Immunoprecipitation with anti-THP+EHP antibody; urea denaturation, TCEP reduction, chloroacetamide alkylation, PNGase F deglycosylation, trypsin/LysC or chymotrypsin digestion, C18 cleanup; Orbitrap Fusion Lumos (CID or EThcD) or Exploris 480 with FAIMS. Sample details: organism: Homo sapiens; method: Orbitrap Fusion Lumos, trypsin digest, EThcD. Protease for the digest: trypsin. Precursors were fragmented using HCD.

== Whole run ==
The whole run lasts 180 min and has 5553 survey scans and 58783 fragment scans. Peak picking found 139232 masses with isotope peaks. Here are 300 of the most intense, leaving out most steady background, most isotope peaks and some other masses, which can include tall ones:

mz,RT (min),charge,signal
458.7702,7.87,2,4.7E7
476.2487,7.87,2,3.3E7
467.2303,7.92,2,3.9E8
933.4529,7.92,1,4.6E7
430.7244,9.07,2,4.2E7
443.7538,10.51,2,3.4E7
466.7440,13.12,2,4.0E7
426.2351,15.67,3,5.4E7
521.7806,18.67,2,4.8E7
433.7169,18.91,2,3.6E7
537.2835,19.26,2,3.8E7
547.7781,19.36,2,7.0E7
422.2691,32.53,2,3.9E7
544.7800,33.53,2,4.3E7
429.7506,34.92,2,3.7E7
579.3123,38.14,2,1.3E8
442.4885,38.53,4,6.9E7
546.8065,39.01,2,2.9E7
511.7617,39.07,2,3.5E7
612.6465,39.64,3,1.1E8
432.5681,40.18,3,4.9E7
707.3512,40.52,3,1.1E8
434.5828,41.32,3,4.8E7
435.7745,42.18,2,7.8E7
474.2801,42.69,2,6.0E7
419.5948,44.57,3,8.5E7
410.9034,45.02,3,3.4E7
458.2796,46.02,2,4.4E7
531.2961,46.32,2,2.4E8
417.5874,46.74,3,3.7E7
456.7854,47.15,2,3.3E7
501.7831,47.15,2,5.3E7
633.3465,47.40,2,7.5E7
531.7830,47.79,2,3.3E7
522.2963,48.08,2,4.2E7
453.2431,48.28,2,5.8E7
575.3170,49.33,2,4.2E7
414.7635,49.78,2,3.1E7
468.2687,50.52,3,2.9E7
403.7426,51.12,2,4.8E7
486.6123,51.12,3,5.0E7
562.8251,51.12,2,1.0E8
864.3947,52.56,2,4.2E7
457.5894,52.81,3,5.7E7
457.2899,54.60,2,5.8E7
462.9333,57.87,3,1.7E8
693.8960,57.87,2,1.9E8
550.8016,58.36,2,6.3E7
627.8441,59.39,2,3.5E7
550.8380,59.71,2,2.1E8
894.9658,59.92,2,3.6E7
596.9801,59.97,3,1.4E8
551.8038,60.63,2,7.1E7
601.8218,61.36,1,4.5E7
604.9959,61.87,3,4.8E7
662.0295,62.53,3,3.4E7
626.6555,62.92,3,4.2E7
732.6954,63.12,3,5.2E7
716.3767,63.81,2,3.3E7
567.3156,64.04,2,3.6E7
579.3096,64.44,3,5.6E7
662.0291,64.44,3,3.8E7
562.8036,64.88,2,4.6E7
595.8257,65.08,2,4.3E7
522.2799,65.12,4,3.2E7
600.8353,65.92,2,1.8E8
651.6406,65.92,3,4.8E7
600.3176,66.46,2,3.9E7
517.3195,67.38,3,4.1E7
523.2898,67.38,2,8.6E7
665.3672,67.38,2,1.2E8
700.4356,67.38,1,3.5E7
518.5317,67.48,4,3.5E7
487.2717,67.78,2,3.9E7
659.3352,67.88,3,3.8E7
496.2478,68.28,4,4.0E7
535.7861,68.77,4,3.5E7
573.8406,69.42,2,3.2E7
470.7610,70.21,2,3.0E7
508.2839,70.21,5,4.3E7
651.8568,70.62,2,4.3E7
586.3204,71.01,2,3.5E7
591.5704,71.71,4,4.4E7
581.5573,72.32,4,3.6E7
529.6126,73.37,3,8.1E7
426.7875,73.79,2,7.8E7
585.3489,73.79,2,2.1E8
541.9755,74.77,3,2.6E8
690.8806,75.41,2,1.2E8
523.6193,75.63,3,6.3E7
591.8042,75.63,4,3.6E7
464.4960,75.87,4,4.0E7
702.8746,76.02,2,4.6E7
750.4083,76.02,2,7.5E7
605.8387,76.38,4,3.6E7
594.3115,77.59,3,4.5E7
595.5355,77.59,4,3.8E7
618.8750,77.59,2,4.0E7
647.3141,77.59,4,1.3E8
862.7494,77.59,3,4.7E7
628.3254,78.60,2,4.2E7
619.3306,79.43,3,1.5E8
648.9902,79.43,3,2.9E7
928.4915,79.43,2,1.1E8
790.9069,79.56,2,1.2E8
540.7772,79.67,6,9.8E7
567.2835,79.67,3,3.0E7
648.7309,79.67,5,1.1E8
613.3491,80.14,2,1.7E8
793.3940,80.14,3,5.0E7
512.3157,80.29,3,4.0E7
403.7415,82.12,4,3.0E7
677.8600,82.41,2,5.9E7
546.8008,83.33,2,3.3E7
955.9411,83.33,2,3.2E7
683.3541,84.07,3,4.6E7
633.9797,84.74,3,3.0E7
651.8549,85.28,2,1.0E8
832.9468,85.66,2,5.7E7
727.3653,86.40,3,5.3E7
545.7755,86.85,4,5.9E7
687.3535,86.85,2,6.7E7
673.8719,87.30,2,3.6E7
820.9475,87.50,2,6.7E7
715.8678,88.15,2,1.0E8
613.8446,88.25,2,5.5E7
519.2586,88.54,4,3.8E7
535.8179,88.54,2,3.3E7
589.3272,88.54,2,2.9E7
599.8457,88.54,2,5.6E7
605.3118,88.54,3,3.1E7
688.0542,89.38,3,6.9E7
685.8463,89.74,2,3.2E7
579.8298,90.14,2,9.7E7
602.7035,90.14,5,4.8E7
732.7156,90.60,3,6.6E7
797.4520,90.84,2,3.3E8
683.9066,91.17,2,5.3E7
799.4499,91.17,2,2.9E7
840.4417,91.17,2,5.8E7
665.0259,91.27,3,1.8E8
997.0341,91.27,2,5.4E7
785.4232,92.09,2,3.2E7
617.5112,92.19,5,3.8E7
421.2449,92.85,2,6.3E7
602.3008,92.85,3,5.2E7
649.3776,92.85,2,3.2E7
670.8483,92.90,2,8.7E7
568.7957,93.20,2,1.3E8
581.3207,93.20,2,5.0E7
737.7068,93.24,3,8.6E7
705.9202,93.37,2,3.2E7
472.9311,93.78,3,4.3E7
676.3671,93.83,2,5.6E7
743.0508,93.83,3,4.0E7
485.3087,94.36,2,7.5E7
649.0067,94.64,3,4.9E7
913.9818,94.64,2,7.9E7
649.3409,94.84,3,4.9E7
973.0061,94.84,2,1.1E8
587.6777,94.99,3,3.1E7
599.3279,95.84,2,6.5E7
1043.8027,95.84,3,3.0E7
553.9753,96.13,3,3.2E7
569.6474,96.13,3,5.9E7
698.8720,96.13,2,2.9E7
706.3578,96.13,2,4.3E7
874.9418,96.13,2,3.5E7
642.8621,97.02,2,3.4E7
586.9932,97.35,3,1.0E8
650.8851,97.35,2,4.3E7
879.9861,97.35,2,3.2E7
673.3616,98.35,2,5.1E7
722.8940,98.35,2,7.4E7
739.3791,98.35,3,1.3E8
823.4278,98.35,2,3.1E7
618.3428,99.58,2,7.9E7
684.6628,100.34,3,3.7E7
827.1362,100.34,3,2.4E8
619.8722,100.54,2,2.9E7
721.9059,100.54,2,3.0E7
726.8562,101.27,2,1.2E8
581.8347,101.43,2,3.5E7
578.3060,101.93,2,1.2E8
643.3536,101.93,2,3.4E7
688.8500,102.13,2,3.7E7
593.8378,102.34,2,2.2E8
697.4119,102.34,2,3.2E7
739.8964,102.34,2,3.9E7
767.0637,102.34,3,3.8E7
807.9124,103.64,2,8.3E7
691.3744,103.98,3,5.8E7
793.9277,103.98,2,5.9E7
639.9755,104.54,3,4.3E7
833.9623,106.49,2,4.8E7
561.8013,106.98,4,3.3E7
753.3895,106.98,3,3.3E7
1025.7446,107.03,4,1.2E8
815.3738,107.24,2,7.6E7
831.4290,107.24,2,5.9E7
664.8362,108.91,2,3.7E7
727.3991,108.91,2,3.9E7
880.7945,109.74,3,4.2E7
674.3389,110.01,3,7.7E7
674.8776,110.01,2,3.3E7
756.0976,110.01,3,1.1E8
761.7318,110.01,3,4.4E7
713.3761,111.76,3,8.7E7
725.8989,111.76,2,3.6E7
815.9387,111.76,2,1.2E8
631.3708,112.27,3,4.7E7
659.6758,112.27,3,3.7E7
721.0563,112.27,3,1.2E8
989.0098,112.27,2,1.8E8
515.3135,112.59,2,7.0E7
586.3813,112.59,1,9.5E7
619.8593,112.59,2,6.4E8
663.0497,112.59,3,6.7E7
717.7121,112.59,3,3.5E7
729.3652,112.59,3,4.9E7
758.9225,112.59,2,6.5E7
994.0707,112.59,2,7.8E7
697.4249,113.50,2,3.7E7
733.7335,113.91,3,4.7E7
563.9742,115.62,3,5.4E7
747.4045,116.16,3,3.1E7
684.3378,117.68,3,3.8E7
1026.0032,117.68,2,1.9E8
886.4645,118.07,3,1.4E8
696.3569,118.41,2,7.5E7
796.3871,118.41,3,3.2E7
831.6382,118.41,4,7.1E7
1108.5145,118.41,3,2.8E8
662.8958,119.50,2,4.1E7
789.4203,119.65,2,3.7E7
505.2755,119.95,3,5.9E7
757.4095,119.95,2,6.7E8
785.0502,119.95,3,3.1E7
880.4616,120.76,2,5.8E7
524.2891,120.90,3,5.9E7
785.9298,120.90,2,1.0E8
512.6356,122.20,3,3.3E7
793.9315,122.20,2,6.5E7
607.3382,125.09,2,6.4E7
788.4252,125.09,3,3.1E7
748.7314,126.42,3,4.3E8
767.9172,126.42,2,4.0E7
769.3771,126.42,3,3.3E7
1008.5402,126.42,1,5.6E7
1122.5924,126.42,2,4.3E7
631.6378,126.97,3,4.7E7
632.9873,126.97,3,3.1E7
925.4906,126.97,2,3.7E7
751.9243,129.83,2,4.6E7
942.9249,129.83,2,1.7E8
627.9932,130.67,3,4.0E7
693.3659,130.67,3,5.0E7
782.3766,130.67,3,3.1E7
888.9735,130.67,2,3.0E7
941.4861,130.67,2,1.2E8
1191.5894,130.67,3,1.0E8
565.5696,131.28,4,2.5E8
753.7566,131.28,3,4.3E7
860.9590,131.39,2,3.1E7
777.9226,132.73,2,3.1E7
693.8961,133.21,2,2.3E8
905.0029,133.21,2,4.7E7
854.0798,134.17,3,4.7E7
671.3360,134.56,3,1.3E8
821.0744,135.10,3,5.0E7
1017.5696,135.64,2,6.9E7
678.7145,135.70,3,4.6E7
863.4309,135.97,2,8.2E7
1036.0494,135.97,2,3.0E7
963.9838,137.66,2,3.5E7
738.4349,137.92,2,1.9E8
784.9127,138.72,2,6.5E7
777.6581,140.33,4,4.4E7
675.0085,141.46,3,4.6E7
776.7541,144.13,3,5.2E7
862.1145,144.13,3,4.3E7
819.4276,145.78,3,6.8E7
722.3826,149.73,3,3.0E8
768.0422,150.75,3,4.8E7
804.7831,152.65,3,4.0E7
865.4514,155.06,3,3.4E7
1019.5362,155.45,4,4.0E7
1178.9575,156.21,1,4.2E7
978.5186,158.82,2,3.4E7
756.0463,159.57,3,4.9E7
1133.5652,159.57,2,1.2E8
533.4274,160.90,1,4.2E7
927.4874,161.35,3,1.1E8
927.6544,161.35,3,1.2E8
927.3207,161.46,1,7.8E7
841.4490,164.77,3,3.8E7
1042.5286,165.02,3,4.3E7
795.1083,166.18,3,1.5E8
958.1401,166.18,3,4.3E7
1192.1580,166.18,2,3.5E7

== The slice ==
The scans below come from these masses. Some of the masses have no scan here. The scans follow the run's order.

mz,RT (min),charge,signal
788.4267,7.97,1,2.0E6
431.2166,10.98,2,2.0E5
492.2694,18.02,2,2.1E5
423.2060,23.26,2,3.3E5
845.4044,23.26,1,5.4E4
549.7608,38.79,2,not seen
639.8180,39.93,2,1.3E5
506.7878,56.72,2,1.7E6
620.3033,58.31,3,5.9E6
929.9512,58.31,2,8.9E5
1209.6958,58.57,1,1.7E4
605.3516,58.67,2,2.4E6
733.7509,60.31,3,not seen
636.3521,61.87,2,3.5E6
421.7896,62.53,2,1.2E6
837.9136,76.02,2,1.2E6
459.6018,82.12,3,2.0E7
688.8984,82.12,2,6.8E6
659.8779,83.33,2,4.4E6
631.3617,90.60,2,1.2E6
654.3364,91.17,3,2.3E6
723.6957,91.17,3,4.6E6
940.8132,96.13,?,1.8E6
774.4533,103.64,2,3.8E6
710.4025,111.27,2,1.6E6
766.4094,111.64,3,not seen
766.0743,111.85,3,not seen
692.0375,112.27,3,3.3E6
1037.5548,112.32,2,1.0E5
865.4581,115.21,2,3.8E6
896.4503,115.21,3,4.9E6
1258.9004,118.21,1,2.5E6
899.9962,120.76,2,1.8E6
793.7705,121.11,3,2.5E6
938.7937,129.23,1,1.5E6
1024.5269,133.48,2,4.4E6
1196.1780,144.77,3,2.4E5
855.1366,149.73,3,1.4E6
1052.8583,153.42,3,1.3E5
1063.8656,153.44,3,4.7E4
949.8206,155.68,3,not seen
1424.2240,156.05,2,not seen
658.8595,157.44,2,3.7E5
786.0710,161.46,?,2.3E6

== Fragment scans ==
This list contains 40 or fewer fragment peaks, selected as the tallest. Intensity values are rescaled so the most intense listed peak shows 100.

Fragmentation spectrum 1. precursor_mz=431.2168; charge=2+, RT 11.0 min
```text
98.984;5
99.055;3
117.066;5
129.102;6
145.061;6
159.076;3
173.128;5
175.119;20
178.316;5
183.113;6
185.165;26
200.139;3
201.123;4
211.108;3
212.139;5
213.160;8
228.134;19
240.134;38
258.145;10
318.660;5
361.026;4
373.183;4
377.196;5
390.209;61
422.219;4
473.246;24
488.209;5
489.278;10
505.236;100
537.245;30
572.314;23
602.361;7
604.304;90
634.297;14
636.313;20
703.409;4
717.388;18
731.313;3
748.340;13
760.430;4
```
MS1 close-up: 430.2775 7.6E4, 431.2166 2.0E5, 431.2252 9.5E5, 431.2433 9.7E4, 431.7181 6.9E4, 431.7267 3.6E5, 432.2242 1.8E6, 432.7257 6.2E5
Fragment assignments: y1 175.119; y3 377.196; y5 634.297; y6 748.340; b2 228.134; y6-17 731.313; b2-17 211.108; a2 200.139
Sequences that fit: {"LNEQAMR": 0.70}
Another precursor seems to contribute: TGTLNTVR, charge 2, m/z 431.24; its peaks: b2 159.076; y4 489.278; y5 602.361; y6 703.409; y7 760.430

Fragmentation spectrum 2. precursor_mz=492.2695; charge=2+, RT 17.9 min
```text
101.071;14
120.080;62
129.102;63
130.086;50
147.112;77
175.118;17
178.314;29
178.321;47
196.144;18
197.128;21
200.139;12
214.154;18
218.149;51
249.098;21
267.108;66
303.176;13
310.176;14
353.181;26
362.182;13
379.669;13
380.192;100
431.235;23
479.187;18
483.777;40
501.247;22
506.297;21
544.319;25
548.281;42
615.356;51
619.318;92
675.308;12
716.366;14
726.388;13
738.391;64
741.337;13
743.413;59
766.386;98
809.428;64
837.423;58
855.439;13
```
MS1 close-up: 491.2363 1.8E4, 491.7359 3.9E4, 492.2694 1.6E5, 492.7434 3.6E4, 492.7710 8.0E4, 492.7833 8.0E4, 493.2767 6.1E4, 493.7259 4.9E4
Fragment assignments: y1 147.112; y2 218.149; b4 548.281; b5 619.318; b6 766.386; b7 837.423; y1-18 129.102; y1-17 130.086; y2-18 200.139; a6 738.391; a7 809.428; imm(F) 120.080
Sequences that fit: {"RYVEAFAK": 0.99}

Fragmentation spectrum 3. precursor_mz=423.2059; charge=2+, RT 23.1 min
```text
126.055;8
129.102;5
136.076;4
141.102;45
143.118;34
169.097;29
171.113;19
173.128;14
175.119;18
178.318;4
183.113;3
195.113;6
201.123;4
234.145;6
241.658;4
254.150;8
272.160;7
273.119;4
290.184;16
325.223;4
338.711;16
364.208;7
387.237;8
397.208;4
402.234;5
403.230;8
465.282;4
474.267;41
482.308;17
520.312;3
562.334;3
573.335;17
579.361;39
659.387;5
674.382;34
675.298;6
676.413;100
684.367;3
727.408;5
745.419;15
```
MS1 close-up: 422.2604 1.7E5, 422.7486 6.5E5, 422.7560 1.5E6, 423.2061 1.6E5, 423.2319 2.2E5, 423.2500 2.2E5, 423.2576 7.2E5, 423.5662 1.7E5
Fragment assignments: y2 234.145; y3 397.208; y5 675.298; b2 171.113; y1-18 129.102; a2 143.118; imm(Y) 136.076
Sequences that fit: {"GLDYYSK": 0.90}

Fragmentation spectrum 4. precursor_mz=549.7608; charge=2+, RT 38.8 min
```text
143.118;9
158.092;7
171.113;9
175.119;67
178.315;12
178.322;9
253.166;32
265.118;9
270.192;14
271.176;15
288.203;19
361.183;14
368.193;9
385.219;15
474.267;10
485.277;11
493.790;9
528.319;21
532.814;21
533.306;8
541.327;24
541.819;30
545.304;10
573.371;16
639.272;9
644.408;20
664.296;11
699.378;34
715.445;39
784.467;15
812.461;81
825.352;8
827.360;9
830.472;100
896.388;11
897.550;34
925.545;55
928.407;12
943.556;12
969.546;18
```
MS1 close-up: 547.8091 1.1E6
Fragment assignments: y6 664.296; y7 827.360; y8 928.407; b2 171.113; a2 143.118
Sequences that fit: {"VATYMDVDGK": 0.90}
Another precursor seems to contribute: LRDAATALLR, charge 2, m/z 550.33; its peaks: y1 175.119; b2 270.192; y2 288.203; b3 385.219; y5 573.371; y6 644.408; b7 699.378; y7 715.445; b8 812.461; y8 830.472; b9 925.545

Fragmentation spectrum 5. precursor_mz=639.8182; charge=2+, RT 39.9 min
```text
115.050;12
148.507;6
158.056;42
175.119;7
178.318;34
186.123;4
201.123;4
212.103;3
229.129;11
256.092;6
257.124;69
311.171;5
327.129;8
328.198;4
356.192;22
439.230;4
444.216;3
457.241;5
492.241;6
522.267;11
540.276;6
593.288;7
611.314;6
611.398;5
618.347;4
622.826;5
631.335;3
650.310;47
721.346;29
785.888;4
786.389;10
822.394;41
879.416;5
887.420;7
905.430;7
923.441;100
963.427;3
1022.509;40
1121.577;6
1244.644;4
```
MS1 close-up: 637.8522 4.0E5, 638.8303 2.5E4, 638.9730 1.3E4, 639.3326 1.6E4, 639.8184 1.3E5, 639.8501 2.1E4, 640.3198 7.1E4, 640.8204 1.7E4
Fragment assignments: y1 175.119; y4 492.241; y5 593.288; y6 650.310; y7 721.346; y8 822.394; y9 923.441; y10 1022.509; y11 1121.577; b1 158.056; b2 257.124; b3 356.192; b4 457.241; y9-18 905.430; b4-18 439.230; b5-18 540.276; b6-18 611.314; a2 229.129; a3 328.198; internal VT 201.123
Sequences that fit: {"[+43.0058]-NVVTTAGTTSER": 0.90}

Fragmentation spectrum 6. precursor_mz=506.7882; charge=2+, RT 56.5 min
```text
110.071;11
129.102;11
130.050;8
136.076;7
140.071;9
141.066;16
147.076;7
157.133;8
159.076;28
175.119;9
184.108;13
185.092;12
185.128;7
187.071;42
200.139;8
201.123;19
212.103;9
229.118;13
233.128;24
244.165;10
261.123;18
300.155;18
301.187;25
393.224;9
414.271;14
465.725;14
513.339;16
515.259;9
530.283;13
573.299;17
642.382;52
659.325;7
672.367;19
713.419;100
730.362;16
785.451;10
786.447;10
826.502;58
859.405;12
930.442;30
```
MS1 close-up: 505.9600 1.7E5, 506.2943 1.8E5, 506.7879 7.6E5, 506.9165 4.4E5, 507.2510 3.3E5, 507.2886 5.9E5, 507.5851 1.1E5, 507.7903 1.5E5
Fragment assignments: y2 244.165; y3 301.187; y4 414.271; y5 513.339; y6 642.382; y7 713.419; y8 826.502; b2 187.071; b3 300.155; y1-18 129.102; a2 159.076; internal LA-28 157.133; internal LA 185.128; internal EV-28 201.123; internal EV 229.118
Sequences that fit: {"GELAEVLGPK": 0.99}

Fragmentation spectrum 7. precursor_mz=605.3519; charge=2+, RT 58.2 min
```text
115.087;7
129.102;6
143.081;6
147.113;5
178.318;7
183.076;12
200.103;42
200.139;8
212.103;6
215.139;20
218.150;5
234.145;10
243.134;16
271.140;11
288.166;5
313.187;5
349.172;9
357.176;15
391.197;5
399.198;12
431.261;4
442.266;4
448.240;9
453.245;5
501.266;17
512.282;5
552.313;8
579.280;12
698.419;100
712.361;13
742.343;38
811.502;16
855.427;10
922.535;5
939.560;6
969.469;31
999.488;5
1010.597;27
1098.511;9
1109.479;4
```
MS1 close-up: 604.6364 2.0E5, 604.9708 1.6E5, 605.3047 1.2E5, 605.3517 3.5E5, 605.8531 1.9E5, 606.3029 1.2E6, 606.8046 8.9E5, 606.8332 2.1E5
Fragment assignments: y1 147.113; y4 431.261; y7 698.419; y8 811.502; y9 939.560; y10 1010.597; b2 200.103; b3 271.140; b4 399.198; b5 512.282; y1-18 129.102; y9-17 922.535; b2-17 183.076; internal AQI 313.187; internal PGLAN 453.245; internal PGLANV 552.313
Sequences that fit: {"AQAQIPGLANVK": 0.99}
Another precursor seems to contribute: LENIYMVDSK, charge 2, m/z 606.30; its peaks: y2 234.145; b2 243.134; y3 349.172; b3 357.176; y4 448.240; y5 579.280; y6 742.343; y7 855.427; y8 969.469; y9 1098.511

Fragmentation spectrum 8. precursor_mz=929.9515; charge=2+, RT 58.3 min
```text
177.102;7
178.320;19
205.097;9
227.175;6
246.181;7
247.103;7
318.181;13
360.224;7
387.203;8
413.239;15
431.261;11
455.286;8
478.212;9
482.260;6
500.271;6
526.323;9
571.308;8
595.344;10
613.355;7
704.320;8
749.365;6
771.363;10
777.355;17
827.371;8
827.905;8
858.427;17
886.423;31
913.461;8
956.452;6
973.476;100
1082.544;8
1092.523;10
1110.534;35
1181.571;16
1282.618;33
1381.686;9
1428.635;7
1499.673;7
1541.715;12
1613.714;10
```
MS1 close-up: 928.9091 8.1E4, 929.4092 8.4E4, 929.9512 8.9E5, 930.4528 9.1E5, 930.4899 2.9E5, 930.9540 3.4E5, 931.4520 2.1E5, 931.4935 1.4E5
Fragment assignments: y2 246.181; y3 360.224; y4 431.261; y7 777.355; y9 973.476; y10 1110.534; y11 1181.571; y12 1282.618; y13 1381.686; y14 1541.715; y14^2 771.363; y15^2 827.905; b2 205.097; b3 318.181; b4 478.212; b7 749.365; b8 886.423; b10 1082.544; b13 1428.635; b14 1499.673; b15 1613.714; y9-17 956.452; y10-18 1092.523; a2 177.102; a8 858.427
Sequences that fit: {"GFIC[+57.0215]VTAHPVGC[+57.0215]EANVK": 0.99}

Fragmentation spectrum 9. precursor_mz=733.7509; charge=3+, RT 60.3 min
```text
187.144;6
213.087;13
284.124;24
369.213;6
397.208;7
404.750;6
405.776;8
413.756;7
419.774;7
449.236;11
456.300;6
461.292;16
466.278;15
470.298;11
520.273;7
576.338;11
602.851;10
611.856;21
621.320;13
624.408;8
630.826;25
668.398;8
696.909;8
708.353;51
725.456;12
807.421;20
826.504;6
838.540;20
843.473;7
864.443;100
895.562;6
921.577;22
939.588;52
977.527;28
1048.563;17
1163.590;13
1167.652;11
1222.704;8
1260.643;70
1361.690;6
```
Fragment assignments: nothing assigned
Sequences that fit: no peptide assigned

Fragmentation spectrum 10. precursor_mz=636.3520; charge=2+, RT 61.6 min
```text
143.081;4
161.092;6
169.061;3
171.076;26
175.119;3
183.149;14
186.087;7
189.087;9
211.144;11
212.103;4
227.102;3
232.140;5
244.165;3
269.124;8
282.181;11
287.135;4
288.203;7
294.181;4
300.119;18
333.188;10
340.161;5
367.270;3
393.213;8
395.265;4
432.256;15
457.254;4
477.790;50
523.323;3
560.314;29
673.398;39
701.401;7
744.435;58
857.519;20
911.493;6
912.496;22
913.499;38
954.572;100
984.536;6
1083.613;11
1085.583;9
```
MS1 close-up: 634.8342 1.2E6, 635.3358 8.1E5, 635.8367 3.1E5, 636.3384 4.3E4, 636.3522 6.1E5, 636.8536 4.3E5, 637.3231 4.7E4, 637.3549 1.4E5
Fragment assignments: y1 175.119; y2 232.140; y3 333.188; y4 432.256; y5 560.314; y6 673.398; y7 744.435; y8 857.519; y9 954.572; y9^2 477.790; y10 1083.613; b2 189.087; b2-18 171.076; b3-18 300.119; a2 161.092; internal PL-28 183.149; internal PL 211.144; internal EP 227.102; internal PLA 282.181; internal PLAL 395.265; internal PLALQ 523.323
Sequences that fit: {"STEPLALQVTGR": 0.99}

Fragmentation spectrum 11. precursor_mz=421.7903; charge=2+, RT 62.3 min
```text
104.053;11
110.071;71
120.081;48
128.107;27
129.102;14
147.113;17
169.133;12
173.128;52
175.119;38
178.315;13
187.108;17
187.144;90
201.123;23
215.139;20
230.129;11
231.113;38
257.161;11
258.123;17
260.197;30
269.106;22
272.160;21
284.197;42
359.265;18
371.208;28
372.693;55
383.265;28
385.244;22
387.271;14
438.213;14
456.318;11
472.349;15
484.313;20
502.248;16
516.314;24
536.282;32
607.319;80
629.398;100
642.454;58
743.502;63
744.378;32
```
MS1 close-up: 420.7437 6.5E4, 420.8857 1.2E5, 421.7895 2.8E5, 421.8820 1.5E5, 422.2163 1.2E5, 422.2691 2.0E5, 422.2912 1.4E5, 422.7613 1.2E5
Fragment assignments: y1 147.113; y2 260.197; y3 359.265; y4 472.349; y6 642.454; y7 743.502; b2 201.123; b5 484.313; y1-18 129.102; a2 173.128; a5 456.318; internal TGL 272.160; internal GLL 284.197; internal GLLV 383.265; internal TGLL 385.244
Sequences that fit: {"VTGLLVLK": 0.98}

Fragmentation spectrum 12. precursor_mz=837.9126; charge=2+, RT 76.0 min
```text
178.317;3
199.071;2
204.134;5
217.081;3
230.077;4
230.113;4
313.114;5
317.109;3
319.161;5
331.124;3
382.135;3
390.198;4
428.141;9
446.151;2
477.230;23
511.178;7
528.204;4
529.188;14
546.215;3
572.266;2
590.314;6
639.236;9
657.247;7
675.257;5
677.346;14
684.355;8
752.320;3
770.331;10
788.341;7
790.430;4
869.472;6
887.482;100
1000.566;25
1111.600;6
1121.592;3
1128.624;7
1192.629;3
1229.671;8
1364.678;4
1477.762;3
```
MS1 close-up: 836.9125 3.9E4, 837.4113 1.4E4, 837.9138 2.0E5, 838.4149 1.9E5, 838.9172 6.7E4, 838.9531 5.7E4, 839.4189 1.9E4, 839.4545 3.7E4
Fragment assignments: y2 204.134; y3 319.161; y4 390.198; y5 477.230; y6 590.314; y7 677.346; y8 790.430; y9 887.482; y10 1000.566; y11 1128.624; y12 1229.671; b2 217.081; b4 331.124; b5 446.151; b7 675.257; b8 788.341; y9-18 869.472; y11-17 1111.600; b2-18 199.071; b4-18 313.114; b5-18 428.141; b6-18 529.188; b7-18 657.247; b8-18 770.331; internal GGD 230.077; internal TQ 230.113; internal SGGD 317.109
Sequences that fit: {"ESGGDTQLPLSISADGK": 0.99}

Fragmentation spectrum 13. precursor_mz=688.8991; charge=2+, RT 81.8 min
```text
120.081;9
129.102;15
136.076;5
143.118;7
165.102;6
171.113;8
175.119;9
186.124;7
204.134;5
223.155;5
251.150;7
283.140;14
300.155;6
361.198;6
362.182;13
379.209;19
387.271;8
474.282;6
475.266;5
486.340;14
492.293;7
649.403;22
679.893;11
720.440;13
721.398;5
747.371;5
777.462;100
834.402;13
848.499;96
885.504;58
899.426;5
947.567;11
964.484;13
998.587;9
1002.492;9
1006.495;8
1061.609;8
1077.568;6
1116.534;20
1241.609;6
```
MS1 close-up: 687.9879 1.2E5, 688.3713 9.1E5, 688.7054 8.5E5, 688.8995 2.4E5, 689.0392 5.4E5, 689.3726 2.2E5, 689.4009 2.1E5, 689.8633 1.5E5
Fragment assignments: y2 204.134; y9 885.504; y10 998.587; b3 379.209; b4 492.293; y1-18 129.102; y2-18 186.124; b3-18 361.198; b3-17 362.182; b4-18 474.282; b4-17 475.266; prec-18^2 679.893
Sequences that fit: {"QLHIPLGDISVGK": 0.90}
Another precursor seems to contribute: LKESTGMSPANVAGAYVIVR, charge 3, m/z 688.37; its peaks: y1 175.119; y3 387.271; y4 486.340; y5 649.403; y6 720.440; b7 747.371; y7 777.462; b8 834.402; y8 848.499; y9 947.567; b10 1002.492; y10 1061.609; b11 1116.534

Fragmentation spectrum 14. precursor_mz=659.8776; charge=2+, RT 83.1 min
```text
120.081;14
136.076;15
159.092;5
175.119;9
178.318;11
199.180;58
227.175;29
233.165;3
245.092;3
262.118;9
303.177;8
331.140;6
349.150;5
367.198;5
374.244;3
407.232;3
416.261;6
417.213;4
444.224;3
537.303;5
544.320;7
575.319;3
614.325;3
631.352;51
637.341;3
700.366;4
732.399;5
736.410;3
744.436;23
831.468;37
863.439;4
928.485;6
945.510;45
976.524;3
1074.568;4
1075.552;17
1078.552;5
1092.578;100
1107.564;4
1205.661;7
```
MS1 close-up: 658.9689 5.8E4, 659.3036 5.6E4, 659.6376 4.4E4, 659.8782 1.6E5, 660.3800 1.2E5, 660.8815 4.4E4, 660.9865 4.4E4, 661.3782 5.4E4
Fragment assignments: y1 175.119; y2 303.177; y3 416.261; y4 544.320; y5 631.352; y6 744.436; y7 831.468; y8 945.510; y9 1092.578; y10 1205.661; b2 227.175; b3 374.244; b5 575.319; y5-17 614.325; y7-18^2 407.232; y8-17 928.485; y9-18 1074.568; y9-17 1075.552; a2 199.180; internal FN 262.118; internal FNS-18 331.140; internal FNS 349.150; imm(F) 120.081
Sequences that fit: {"IIFNSISQLQR": 0.99}

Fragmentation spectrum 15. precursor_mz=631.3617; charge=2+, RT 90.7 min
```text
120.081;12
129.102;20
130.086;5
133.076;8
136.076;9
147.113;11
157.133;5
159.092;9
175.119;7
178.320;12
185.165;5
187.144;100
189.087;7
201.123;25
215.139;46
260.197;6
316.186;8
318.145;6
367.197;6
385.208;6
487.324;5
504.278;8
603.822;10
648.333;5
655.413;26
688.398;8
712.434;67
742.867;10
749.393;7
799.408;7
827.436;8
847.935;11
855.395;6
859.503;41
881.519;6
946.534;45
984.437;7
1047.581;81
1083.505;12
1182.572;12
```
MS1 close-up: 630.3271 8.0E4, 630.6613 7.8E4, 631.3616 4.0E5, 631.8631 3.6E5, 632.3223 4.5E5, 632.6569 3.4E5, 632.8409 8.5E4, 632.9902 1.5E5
Fragment assignments: y1 147.113; y2 260.197; y4 487.324; y6 655.413; y7 712.434; y8 859.503; y9 946.534; y10 1047.581; b2 215.139; b3 316.186; y1-18 129.102; y1-17 130.086; b4-18 385.208; a2 187.144; internal TS 189.087; imm(F) 120.081
Sequences that fit: {"TLTSFGPANLIK": 0.99}

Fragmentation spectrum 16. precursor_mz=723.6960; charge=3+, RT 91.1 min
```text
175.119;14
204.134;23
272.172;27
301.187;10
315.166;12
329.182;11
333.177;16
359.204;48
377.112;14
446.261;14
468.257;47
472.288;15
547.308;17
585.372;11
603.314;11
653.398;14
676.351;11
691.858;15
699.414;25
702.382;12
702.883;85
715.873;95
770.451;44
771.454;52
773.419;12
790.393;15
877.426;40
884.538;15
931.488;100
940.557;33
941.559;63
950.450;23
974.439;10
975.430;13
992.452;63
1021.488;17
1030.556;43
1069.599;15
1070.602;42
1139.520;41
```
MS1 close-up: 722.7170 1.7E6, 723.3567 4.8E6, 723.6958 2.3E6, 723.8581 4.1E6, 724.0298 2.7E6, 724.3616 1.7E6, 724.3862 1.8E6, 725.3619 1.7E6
Fragment assignments: y2 204.134; y3 333.177; y4 446.261; y5 547.308; y6 676.351; y7 790.393; y8 877.426; y9 992.452; y10 1139.520; b4 329.182; b7 653.398; b9 931.488; b10 1030.556; y3-18 315.166; y9-18 974.439; y9-17 975.430; a4 301.187
Sequences that fit: {"ASGIKPVYDVFDSNETLEGK": 0.90, "ATGVKPVYDVFDSNETLEGK": 0.10}
Another sequence also explains some of the peaks.

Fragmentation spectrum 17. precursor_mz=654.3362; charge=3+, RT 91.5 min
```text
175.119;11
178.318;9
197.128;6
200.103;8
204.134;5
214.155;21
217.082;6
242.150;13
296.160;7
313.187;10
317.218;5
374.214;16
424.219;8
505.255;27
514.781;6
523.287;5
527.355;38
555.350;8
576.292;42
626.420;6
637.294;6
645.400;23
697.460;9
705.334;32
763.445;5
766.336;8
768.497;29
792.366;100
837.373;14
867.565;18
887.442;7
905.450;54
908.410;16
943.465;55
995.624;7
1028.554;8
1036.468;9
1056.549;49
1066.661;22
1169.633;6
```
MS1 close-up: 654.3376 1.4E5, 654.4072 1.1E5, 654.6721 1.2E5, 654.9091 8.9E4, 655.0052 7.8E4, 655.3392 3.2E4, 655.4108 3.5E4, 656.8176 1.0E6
Fragment assignments: y1 175.119; y3 374.214; y4 505.255; y5 576.292; y6 705.334; y7 792.366; y8 905.450; b5 555.350; b10 943.465; b11 1056.549; b12 1169.633; y8-18 887.442; a5 527.355; a11 1028.554; internal AQ 200.103; internal SE 217.082
Sequences that fit: {"KVLDVGC[+57.0215]GGGILSEAMAQR": 0.99}

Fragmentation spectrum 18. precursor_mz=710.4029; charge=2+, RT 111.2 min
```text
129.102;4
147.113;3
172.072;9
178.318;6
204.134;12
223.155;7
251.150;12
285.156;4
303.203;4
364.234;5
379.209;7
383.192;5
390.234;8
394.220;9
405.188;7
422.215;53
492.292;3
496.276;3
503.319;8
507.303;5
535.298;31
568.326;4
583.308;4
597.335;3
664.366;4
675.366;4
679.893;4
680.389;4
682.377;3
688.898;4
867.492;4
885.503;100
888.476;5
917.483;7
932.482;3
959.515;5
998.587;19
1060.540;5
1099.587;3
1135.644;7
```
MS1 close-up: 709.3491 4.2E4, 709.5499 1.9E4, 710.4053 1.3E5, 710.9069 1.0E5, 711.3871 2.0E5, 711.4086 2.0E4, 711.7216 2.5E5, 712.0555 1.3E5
Against scan 13, the neutral mass is about 43.01 Da heavier. Shared peaks include scan 13's y2, y9 and y10. Moved by the same mass: scan 13's b3 to 422.215, b4 to 535.298.
Fragment assignments: y1 147.113; y2 204.134; y3 303.203; y4 390.234; y5 503.319; y7 675.366; y9 885.503; y10 998.587; y11 1135.644; y11^2 568.326; b1 172.072; b2 285.156; b3 422.215; b4 535.298; b8 917.483; y1-18 129.102; y9-18 867.492; b3-17 405.188; b10-18 1099.587; a3 394.220; a4 507.303; internal LH-28 223.155; internal LH 251.150; internal LHI 364.234; internal PLGD 383.192; internal PLGDI 496.276; internal PLGDIS 583.308
Sequences that fit: {"[+43.0058]-QLHIPLGDISVGK": 0.90}

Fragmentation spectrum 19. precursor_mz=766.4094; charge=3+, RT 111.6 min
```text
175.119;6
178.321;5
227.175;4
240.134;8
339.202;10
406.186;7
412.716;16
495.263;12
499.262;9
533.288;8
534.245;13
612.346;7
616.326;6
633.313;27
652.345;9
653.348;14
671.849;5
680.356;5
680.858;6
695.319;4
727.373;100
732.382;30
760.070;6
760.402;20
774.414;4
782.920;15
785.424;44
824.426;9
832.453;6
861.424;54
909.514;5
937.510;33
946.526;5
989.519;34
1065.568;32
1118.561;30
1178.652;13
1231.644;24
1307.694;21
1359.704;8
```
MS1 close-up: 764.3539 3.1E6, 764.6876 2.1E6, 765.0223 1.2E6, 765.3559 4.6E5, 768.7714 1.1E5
Fragment assignments: y1 175.119; y3 406.186; y4 534.245; y5 633.313; y6 732.382; y7 861.424; y8 989.519; y8^2 495.263; y9 1118.561; y10 1231.644; y10^2 616.326; y11 1359.704; y11^2 680.356; y13^2 785.424; b4 499.262; b5 612.346; b6 727.373; b7 824.426; b7^2 412.716; b8 937.510; b9 1065.568; b9^2 533.288; b10 1178.652; b11 1307.694; b13^2 782.920; b14^2 832.453; y11-17^2 671.849; b13-17^2 774.414; a8 909.514; prec-18^3 760.070; prec-17^3 760.402; internal PLQ 339.202; y11^2 iso1 680.858
Sequences that fit: {"NRLDIDPLQLEKEVVQAC[+57.0215]R selected as M+1": 0.50, "NRIDIDPLQLEKEVVQAC[+57.0215]R selected as M+1": 0.50}
Leucine and isoleucine cannot be told apart here.

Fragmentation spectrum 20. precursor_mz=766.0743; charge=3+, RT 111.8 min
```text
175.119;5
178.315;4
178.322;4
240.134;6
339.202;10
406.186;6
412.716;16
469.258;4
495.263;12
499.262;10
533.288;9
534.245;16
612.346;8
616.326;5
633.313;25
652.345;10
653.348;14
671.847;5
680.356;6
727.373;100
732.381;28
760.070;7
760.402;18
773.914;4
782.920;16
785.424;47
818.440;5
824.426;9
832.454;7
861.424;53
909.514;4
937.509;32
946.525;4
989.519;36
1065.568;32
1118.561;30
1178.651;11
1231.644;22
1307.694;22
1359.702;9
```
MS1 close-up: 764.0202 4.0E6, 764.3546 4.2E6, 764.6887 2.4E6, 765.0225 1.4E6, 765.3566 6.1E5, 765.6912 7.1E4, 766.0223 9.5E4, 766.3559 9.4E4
Fragment assignments: y1 175.119; y3 406.186; y4 534.245; y5 633.313; y6 732.381; y7 861.424; y8 989.519; y8^2 495.263; y9 1118.561; y10 1231.644; y10^2 616.326; y11 1359.702; y11^2 680.356; y13^2 785.424; b4 499.262; b5 612.346; b6 727.373; b7 824.426; b7^2 412.716; b8 937.509; b8^2 469.258; b9 1065.568; b9^2 533.288; b10 1178.651; b11 1307.694; b13^2 782.920; b14^2 832.454; y11-17^2 671.847; b13-18^2 773.914; a8 909.514; prec-18^3 760.070; prec-17^3 760.402; internal PLQ 339.202
Sequences that fit: {"NRLDIDPLQLEKEVVQAC[+57.0215]R": 0.50, "NRIDIDPLQLEKEVVQAC[+57.0215]R": 0.50}
Leucine and isoleucine cannot be told apart here.

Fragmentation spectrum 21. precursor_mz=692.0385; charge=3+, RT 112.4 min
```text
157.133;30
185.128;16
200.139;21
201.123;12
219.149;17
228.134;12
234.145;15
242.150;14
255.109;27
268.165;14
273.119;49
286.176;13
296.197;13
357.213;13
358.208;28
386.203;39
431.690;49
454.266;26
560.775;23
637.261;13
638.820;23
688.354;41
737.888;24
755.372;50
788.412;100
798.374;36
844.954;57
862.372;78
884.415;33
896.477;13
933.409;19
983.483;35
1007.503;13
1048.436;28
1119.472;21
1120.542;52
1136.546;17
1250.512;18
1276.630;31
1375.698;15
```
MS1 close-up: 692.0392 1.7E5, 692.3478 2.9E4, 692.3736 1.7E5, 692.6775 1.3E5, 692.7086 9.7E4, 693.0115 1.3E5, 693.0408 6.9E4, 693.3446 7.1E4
Fragment assignments: y2 234.145; y7 755.372; y8 884.415; y9 983.483; y10 1120.542; y10^2 560.775; y12 1276.630; y12^2 638.820; y13 1375.698; y13^2 688.354; y14^2 737.888; y15^2 788.412; y16^2 844.954; b3 273.119; b4 386.203; b3-18 255.109; a4 358.208; internal NL-28 200.139; internal TV 201.123; internal NL 228.134; internal TVVG 357.213
Sequences that fit: {"GTNLITVVGVHVEPFGGYSK": 0.99}

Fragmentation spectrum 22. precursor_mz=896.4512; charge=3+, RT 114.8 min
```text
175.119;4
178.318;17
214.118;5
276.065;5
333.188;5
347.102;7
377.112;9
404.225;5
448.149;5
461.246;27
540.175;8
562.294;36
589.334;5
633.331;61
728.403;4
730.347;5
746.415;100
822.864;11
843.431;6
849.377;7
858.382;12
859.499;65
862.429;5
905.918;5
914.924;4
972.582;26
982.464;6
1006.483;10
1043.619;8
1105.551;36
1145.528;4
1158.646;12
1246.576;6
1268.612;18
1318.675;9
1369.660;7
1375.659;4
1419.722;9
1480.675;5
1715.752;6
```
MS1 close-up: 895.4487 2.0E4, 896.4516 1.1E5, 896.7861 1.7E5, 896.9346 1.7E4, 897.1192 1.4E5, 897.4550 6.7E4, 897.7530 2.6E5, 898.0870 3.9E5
Fragment assignments: y1 175.119; y3 333.188; y4 404.225; y5 461.246; y6 562.294; y7 633.331; y8 746.415; y9 859.499; y10 972.582; y11 1043.619; y12 1158.646; y13 1318.675; y14 1419.722; b5 589.334; b8 862.429; b10 1006.483; b11 1105.551; b12 1268.612; b13 1369.660; b15^2 822.864; b16 1715.752; b16^2 858.382; b17^2 914.924; y8-18 728.403; b16-18^2 849.377; b17-18^2 905.918; internal C[+57.0215]D 276.065; internal C[+57.0215]DA 347.102; internal TC[+57.0215]D 377.112; internal TC[+57.0215]DA 448.149; internal YTC[+57.0215]D 540.175
Sequences that fit: {"KPYSLTGDSGVYTC[+57.0215]DALIIATGASAR": 0.99}

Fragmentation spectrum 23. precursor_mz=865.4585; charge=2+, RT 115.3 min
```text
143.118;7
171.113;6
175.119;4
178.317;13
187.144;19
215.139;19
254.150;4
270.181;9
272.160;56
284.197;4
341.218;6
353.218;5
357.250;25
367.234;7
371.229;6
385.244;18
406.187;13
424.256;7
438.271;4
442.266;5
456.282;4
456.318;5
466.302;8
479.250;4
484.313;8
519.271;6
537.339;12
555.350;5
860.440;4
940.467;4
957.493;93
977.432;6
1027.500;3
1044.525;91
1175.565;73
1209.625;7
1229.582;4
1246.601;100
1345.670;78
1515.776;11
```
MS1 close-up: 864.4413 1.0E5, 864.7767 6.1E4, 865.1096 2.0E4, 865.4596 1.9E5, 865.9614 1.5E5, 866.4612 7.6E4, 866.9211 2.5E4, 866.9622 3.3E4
Fragment assignments: y1 175.119; y3 406.187; y4 519.271; y7 860.440; y8 957.493; y8^2 479.250; y9 1044.525; y10 1175.565; y11 1246.601; y12 1345.670; y14 1515.776; b2 215.139; b3 272.160; b4 385.244; b5 484.313; b6 555.350; y8-17 940.467; y9-17 1027.500; y11-17 1229.582; b3-18 254.150; b4-18 367.234; b5-18 466.302; b6-18 537.339; a2 187.144; a4 357.250; a5 456.318; internal LG-28 143.118; internal LG 171.113; internal GIV 270.181; internal LGI 284.197; internal NLI 341.218
Sequences that fit: {"TLGIVAMSPNNLIC[+57.0215]AR": 0.99}

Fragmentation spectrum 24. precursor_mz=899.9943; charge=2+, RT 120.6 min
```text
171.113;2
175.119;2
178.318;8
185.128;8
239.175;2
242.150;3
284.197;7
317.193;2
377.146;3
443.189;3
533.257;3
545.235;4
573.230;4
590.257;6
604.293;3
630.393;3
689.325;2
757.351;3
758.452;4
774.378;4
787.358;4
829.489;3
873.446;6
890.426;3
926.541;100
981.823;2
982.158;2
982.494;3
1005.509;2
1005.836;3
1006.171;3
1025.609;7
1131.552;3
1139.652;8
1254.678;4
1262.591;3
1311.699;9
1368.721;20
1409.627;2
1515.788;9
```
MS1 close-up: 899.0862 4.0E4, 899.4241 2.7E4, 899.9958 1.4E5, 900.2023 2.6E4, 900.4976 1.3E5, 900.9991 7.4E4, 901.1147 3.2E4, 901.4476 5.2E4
Fragment assignments: y1 175.119; y3 317.193; y6 630.393; y8 758.452; y9 829.489; y10 926.541; y11 1025.609; y12 1139.652; y13 1254.678; y14 1311.699; y15 1368.721; y16 1515.788; b2 185.128; b3 284.197; b8 774.378; b9 873.446; b8-17 757.351; internal AV 171.113; internal FGGD 377.146
Sequences that fit: {"LAVFGGDNVPAGASLLAAR": 0.99}

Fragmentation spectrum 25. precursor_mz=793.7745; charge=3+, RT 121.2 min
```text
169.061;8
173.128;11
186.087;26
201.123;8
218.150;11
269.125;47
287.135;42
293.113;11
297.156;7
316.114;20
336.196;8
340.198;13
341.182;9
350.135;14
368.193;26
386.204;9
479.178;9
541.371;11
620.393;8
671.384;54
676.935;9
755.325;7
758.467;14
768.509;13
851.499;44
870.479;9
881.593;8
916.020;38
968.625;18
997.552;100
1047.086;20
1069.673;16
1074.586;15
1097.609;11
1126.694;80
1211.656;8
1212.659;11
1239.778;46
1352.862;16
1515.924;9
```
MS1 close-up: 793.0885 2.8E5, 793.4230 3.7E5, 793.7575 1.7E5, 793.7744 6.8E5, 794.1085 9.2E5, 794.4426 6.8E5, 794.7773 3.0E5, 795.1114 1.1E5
Fragment assignments: y2 218.150; y5 541.371; y7 768.509; y8 881.593; y9 968.625; y10 1069.673; y11 1126.694; y12 1239.778; y12^2 620.393; y13 1352.862; y13^2 676.935; y14 1515.924; y14^2 758.467; y16^2 851.499; y17^2 916.020; y18^2 997.552; y19^2 1047.086; y20^2 1097.609; b2 186.087; b3 287.135; b4 386.204; y2-17 201.123; b2-17 169.061; b3-18 269.125; b4-18 368.193; internal YE 293.113; internal YEG 350.135; internal YEGE 479.178
Sequences that fit: {"ANTVYEGEYLLGTSIARPLIAK": 0.90}
Another precursor seems to contribute: AEDIVSPGHIFPLMAQPGGTLAR, charge 3, m/z 793.08; its peaks: b3 316.114; y7 671.384; y9 870.479; y12 1211.656

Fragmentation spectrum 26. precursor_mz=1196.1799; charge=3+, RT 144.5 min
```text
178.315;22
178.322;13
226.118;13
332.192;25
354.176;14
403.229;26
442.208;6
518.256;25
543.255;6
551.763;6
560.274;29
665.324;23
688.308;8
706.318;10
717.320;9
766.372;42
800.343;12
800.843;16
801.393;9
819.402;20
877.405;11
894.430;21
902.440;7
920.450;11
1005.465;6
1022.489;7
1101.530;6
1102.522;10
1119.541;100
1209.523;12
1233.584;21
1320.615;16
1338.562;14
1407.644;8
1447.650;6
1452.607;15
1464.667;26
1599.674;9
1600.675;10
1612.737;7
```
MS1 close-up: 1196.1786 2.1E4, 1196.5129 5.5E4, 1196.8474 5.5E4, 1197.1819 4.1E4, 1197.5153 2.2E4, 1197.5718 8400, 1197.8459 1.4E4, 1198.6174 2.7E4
Fragment assignments: y3 332.192; y4 403.229; y5 518.256; y6 665.324; y7 766.372; y8 894.430; y9 1022.489; y10 1119.541; y10^2 560.274; y11 1233.584; y12 1320.615; y13 1407.644; y14 1464.667; b4 442.208; b5 543.255; b6 706.318; b7 819.402; b8 920.450; b10 1209.523; b11 1338.562; b12 1452.607; b13 1599.674; y8-17 877.405; y9-17 1005.465; y10-18 1101.530; y10-17 1102.522; y10-17^2 551.763; y14-17 1447.650; b6-18 688.308; b7-18 801.393; b8-18 902.440; internal PQ 226.118; internal PQQ 354.176; internal PQQTFD 717.320; b13 iso1 1600.675
Sequences that fit: {"TPWGTYLTC[+57.0215]EENFTDC[+57.0215]FGSSNPQQTFDAGQK": 0.99}

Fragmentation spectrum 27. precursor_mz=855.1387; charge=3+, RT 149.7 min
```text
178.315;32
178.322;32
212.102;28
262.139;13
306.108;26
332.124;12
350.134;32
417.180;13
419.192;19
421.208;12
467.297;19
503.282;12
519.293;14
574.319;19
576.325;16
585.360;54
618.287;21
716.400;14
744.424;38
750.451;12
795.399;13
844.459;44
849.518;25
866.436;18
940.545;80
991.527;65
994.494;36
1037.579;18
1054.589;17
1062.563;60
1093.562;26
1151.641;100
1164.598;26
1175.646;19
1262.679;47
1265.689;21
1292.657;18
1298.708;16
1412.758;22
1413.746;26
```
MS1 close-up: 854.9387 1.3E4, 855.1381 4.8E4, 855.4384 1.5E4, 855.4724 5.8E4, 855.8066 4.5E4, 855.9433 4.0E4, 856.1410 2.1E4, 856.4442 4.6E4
Fragment assignments: y2 262.139; y5 503.282; y6 574.319; y8 744.424; y10 940.545; y11 1054.589; y12 1151.641; y12^2 576.325; y13 1298.708; y14 1413.746; b5 467.297; b8 750.451; b9 849.518; b11 1037.579; b11^2 519.293; b13 1265.689; b14 1412.758; y20-18^2 991.527; internal PN 212.102; internal MGLD 417.180
Sequences that fit: {"APAKVPVSVMGLDFPNPVGLAAGLDK": 0.99}
Another precursor seems to contribute: FSDVSLAFGAMPLLDK, charge 2, m/z 855.94; its peaks: b3 350.134; y5 585.360; y6 716.400; y8 844.459; y10 1062.563; y11 1175.646; y12 1262.679

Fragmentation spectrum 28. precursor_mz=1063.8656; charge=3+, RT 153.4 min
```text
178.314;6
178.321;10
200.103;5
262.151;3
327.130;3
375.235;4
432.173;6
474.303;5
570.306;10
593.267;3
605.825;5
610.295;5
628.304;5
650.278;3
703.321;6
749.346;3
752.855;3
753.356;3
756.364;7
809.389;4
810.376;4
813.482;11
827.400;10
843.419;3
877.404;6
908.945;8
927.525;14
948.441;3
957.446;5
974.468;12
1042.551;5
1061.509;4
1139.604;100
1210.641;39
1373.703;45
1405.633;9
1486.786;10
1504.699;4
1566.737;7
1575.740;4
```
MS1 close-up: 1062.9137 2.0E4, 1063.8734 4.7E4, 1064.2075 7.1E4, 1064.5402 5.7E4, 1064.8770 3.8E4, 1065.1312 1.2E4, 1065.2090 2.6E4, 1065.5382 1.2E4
Fragment assignments: y2 262.151; y3 375.235; y4 474.303; y7 813.482; y8 927.525; y9 1042.551; y10 1139.604; y10^2 570.306; y11 1210.641; y11^2 605.825; y12 1373.703; y13 1486.786; b7 628.304; b8 756.364; b9 827.400; b10 974.468; b11 1061.509; b14 1405.633; b15 1504.699; b16 1575.740; b7-18 610.295; b9-18 809.389; b9-17 810.376; b10-17 957.446; internal QA 200.103; internal PDN 327.130; internal STQD 432.173
Sequences that fit: {"AGQNGTVQAFSTQDVAQLYAPDNPLEVISR": 0.70, "AGQNGTVQAFSTQDVAQLYAPDNPLEVLSR": 0.20, "AGQNGTVQAFTSQDVAQLYAPDNPLEVLSR": 0.05}

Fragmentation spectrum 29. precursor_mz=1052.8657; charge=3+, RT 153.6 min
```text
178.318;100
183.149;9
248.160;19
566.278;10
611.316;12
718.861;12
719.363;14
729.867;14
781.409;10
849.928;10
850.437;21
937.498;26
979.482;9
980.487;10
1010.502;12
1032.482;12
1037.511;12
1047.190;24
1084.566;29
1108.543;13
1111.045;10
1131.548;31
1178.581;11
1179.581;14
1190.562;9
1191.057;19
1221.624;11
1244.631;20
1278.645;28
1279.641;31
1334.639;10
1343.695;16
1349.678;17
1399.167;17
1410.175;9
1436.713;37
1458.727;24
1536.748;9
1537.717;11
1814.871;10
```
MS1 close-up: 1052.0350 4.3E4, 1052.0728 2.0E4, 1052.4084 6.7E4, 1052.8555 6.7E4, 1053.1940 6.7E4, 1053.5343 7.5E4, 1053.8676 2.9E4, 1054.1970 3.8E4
Fragment assignments: y2 248.160; y6 781.409; y8 937.498; y9 1084.566; y10 1221.624; y10^2 611.316; y11 1278.645; y12 1349.678; y13 1436.713; y13^2 718.861; y15^2 849.928; b8 1032.482; b9 1131.548; b9^2 566.278; b10 1244.631; b11 1343.695; b12 1458.727; b12^2 729.867; b23^2 1334.639; b21-18^2 1179.581; prec-17^3 1047.190; y13^2 iso1 719.363; y11 iso1 1279.641
Sequences that fit: {"KPLQEFC[+57.0215]EVLVDYVSAGHFGVYEQLTK": 0.99}

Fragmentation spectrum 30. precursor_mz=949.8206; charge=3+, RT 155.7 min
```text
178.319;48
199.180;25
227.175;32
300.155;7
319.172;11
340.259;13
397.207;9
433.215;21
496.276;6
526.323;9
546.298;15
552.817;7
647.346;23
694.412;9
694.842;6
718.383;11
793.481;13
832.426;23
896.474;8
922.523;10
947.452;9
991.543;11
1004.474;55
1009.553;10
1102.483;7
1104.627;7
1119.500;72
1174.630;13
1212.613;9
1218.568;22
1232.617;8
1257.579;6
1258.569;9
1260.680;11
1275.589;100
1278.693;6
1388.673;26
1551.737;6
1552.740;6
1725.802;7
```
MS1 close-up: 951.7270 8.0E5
Fragment assignments: y3 319.172; y4 433.215; y5 546.298; y6 647.346; y7 718.383; y8 832.426; y9 947.452; y10 1004.474; y11 1119.500; y12 1218.568; y13 1275.589; y14 1388.673; y14^2 694.842; y15 1551.737; y17 1725.802; b2 227.175; b3 340.259; b5 526.323; b7 694.412; b8 793.481; b9 922.523; b10 1009.553; y11-17 1102.483; y13-18 1257.579; y13-17 1258.569; b10-18 991.543; b11-18 1104.627; b13-18 1278.693; a2 199.180; internal LAD 300.155; internal LADP 397.207; y15 iso1 1552.740
Sequences that fit: {"IILADPAVESLSSYIGVDGDNATLNSGR": 0.99}

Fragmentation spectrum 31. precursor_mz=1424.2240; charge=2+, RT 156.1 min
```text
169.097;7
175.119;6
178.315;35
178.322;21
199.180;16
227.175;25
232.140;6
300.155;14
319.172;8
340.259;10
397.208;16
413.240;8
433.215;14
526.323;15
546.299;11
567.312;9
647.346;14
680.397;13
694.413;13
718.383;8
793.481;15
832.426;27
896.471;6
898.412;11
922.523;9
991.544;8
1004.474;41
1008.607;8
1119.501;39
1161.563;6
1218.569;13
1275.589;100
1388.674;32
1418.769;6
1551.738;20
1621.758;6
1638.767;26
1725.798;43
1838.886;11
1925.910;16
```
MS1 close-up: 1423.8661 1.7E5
The same neutral mass as scan 30, at another charge and at about the same time. The peaks in common include scan 30's y8, y10, y11, y12, y13, y14, y15 and y17.
Fragment assignments: y1 175.119; y2 232.140; y3 319.172; y4 433.215; y5 546.299; y6 647.346; y7 718.383; y8 832.426; y10 1004.474; y11 1119.501; y12 1218.569; y13 1275.589; y14 1388.674; y15 1551.738; y16 1638.767; y17 1725.798; y18 1838.886; y19 1925.910; y23^2 1161.563; b2 227.175; b3 340.259; b5 526.323; b7 694.413; b8 793.481; b9 922.523; b10-18 991.544; a2 199.180; internal PA 169.097; internal LAD 300.155; internal LADP 397.208; internal ILAD 413.240
Sequences that fit: {"IILADPAVESLSSYIGVDGDNATLNSGR": 0.99}

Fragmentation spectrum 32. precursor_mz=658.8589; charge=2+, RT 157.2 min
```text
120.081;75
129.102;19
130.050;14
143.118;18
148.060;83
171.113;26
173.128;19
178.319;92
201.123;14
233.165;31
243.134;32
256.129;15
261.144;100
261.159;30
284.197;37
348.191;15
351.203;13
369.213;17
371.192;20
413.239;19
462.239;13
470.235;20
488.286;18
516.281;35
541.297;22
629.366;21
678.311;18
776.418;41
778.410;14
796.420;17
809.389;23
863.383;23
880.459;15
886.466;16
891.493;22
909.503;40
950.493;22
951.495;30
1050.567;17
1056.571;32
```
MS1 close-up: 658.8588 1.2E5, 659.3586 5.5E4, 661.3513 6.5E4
Fragment assignments: y1 148.060; y2 261.144; y7 776.418; b2 171.113; b3 284.197; b4 413.239; b5 541.297; b8 796.420; b9 909.503; b10 1056.571; y1-18 130.050; y2-18 243.134; y8-18 886.466; b8-18 778.410; b9-18 891.493; a2 143.118; internal SL-28 173.128; internal SL 201.123; internal LF-28 233.165; internal PAS 256.129; internal LF 261.159; internal SLF 348.191; internal PASL 369.213; internal LEQ 371.192; internal PASLF 516.281; internal PASLFL 629.366; imm(F) 120.081
Sequences that fit: {"GLLEQPASLFLE": 0.99}

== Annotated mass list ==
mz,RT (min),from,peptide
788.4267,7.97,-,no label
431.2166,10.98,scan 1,LNEQAMR (uncertain)
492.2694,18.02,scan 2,RYVEAFAK
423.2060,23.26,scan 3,GLDYYSK
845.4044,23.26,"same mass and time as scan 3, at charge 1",GLDYYSK
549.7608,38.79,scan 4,VATYMDVDGK
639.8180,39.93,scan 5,[+43.0058]-NVVTTAGTTSER
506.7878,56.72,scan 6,GELAEVLGPK
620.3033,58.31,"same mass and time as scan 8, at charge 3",GFIC[+57.0215]VTAHPVGC[+57.0215]EANVK
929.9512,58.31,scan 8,GFIC[+57.0215]VTAHPVGC[+57.0215]EANVK
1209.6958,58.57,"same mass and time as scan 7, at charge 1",AQAQIPGLANVK
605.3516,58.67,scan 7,AQAQIPGLANVK
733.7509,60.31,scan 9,no label
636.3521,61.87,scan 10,STEPLALQVTGR
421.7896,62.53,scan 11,VTGLLVLK
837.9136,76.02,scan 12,ESGGDTQLPLSISADGK
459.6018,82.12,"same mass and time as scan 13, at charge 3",QLHIPLGDISVGK
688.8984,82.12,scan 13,QLHIPLGDISVGK
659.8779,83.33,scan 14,IIFNSISQLQR
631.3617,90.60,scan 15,TLTSFGPANLIK
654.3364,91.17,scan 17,KVLDVGC[+57.0215]GGGILSEAMAQR
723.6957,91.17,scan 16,ASGIKPVYDVFDSNETLEGK
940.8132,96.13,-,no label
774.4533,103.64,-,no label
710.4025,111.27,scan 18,[+43.0058]-QLHIPLGDISVGK
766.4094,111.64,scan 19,NRLDIDPLQLEKEVVQAC[+57.0215]R selected as M+1 (I or L uncertain)
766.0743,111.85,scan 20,NRLDIDPLQLEKEVVQAC[+57.0215]R (I or L uncertain)
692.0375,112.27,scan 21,GTNLITVVGVHVEPFGGYSK
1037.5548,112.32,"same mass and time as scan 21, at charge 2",GTNLITVVGVHVEPFGGYSK
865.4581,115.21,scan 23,TLGIVAMSPNNLIC[+57.0215]AR
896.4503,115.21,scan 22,KPYSLTGDSGVYTC[+57.0215]DALIIATGASAR
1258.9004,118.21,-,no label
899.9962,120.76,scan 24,LAVFGGDNVPAGASLLAAR
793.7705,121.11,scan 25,ANTVYEGEYLLGTSIARPLIAK
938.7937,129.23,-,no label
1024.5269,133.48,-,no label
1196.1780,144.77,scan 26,TPWGTYLTC[+57.0215]EENFTDC[+57.0215]FGSSNPQQTFDAGQK
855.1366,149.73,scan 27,APAKVPVSVMGLDFPNPVGLAAGLDK
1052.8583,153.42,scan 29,KPLQEFC[+57.0215]EVLVDYVSAGHFGVYEQLTK
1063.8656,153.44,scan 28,AGQNGTVQAFSTQDVAQLYAPDNPLEVISR (I or L uncertain)
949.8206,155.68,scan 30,IILADPAVESLSSYIGVDGDNATLNSGR
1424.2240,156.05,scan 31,IILADPAVESLSSYIGVDGDNATLNSGR
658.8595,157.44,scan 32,GLLEQPASLFLE
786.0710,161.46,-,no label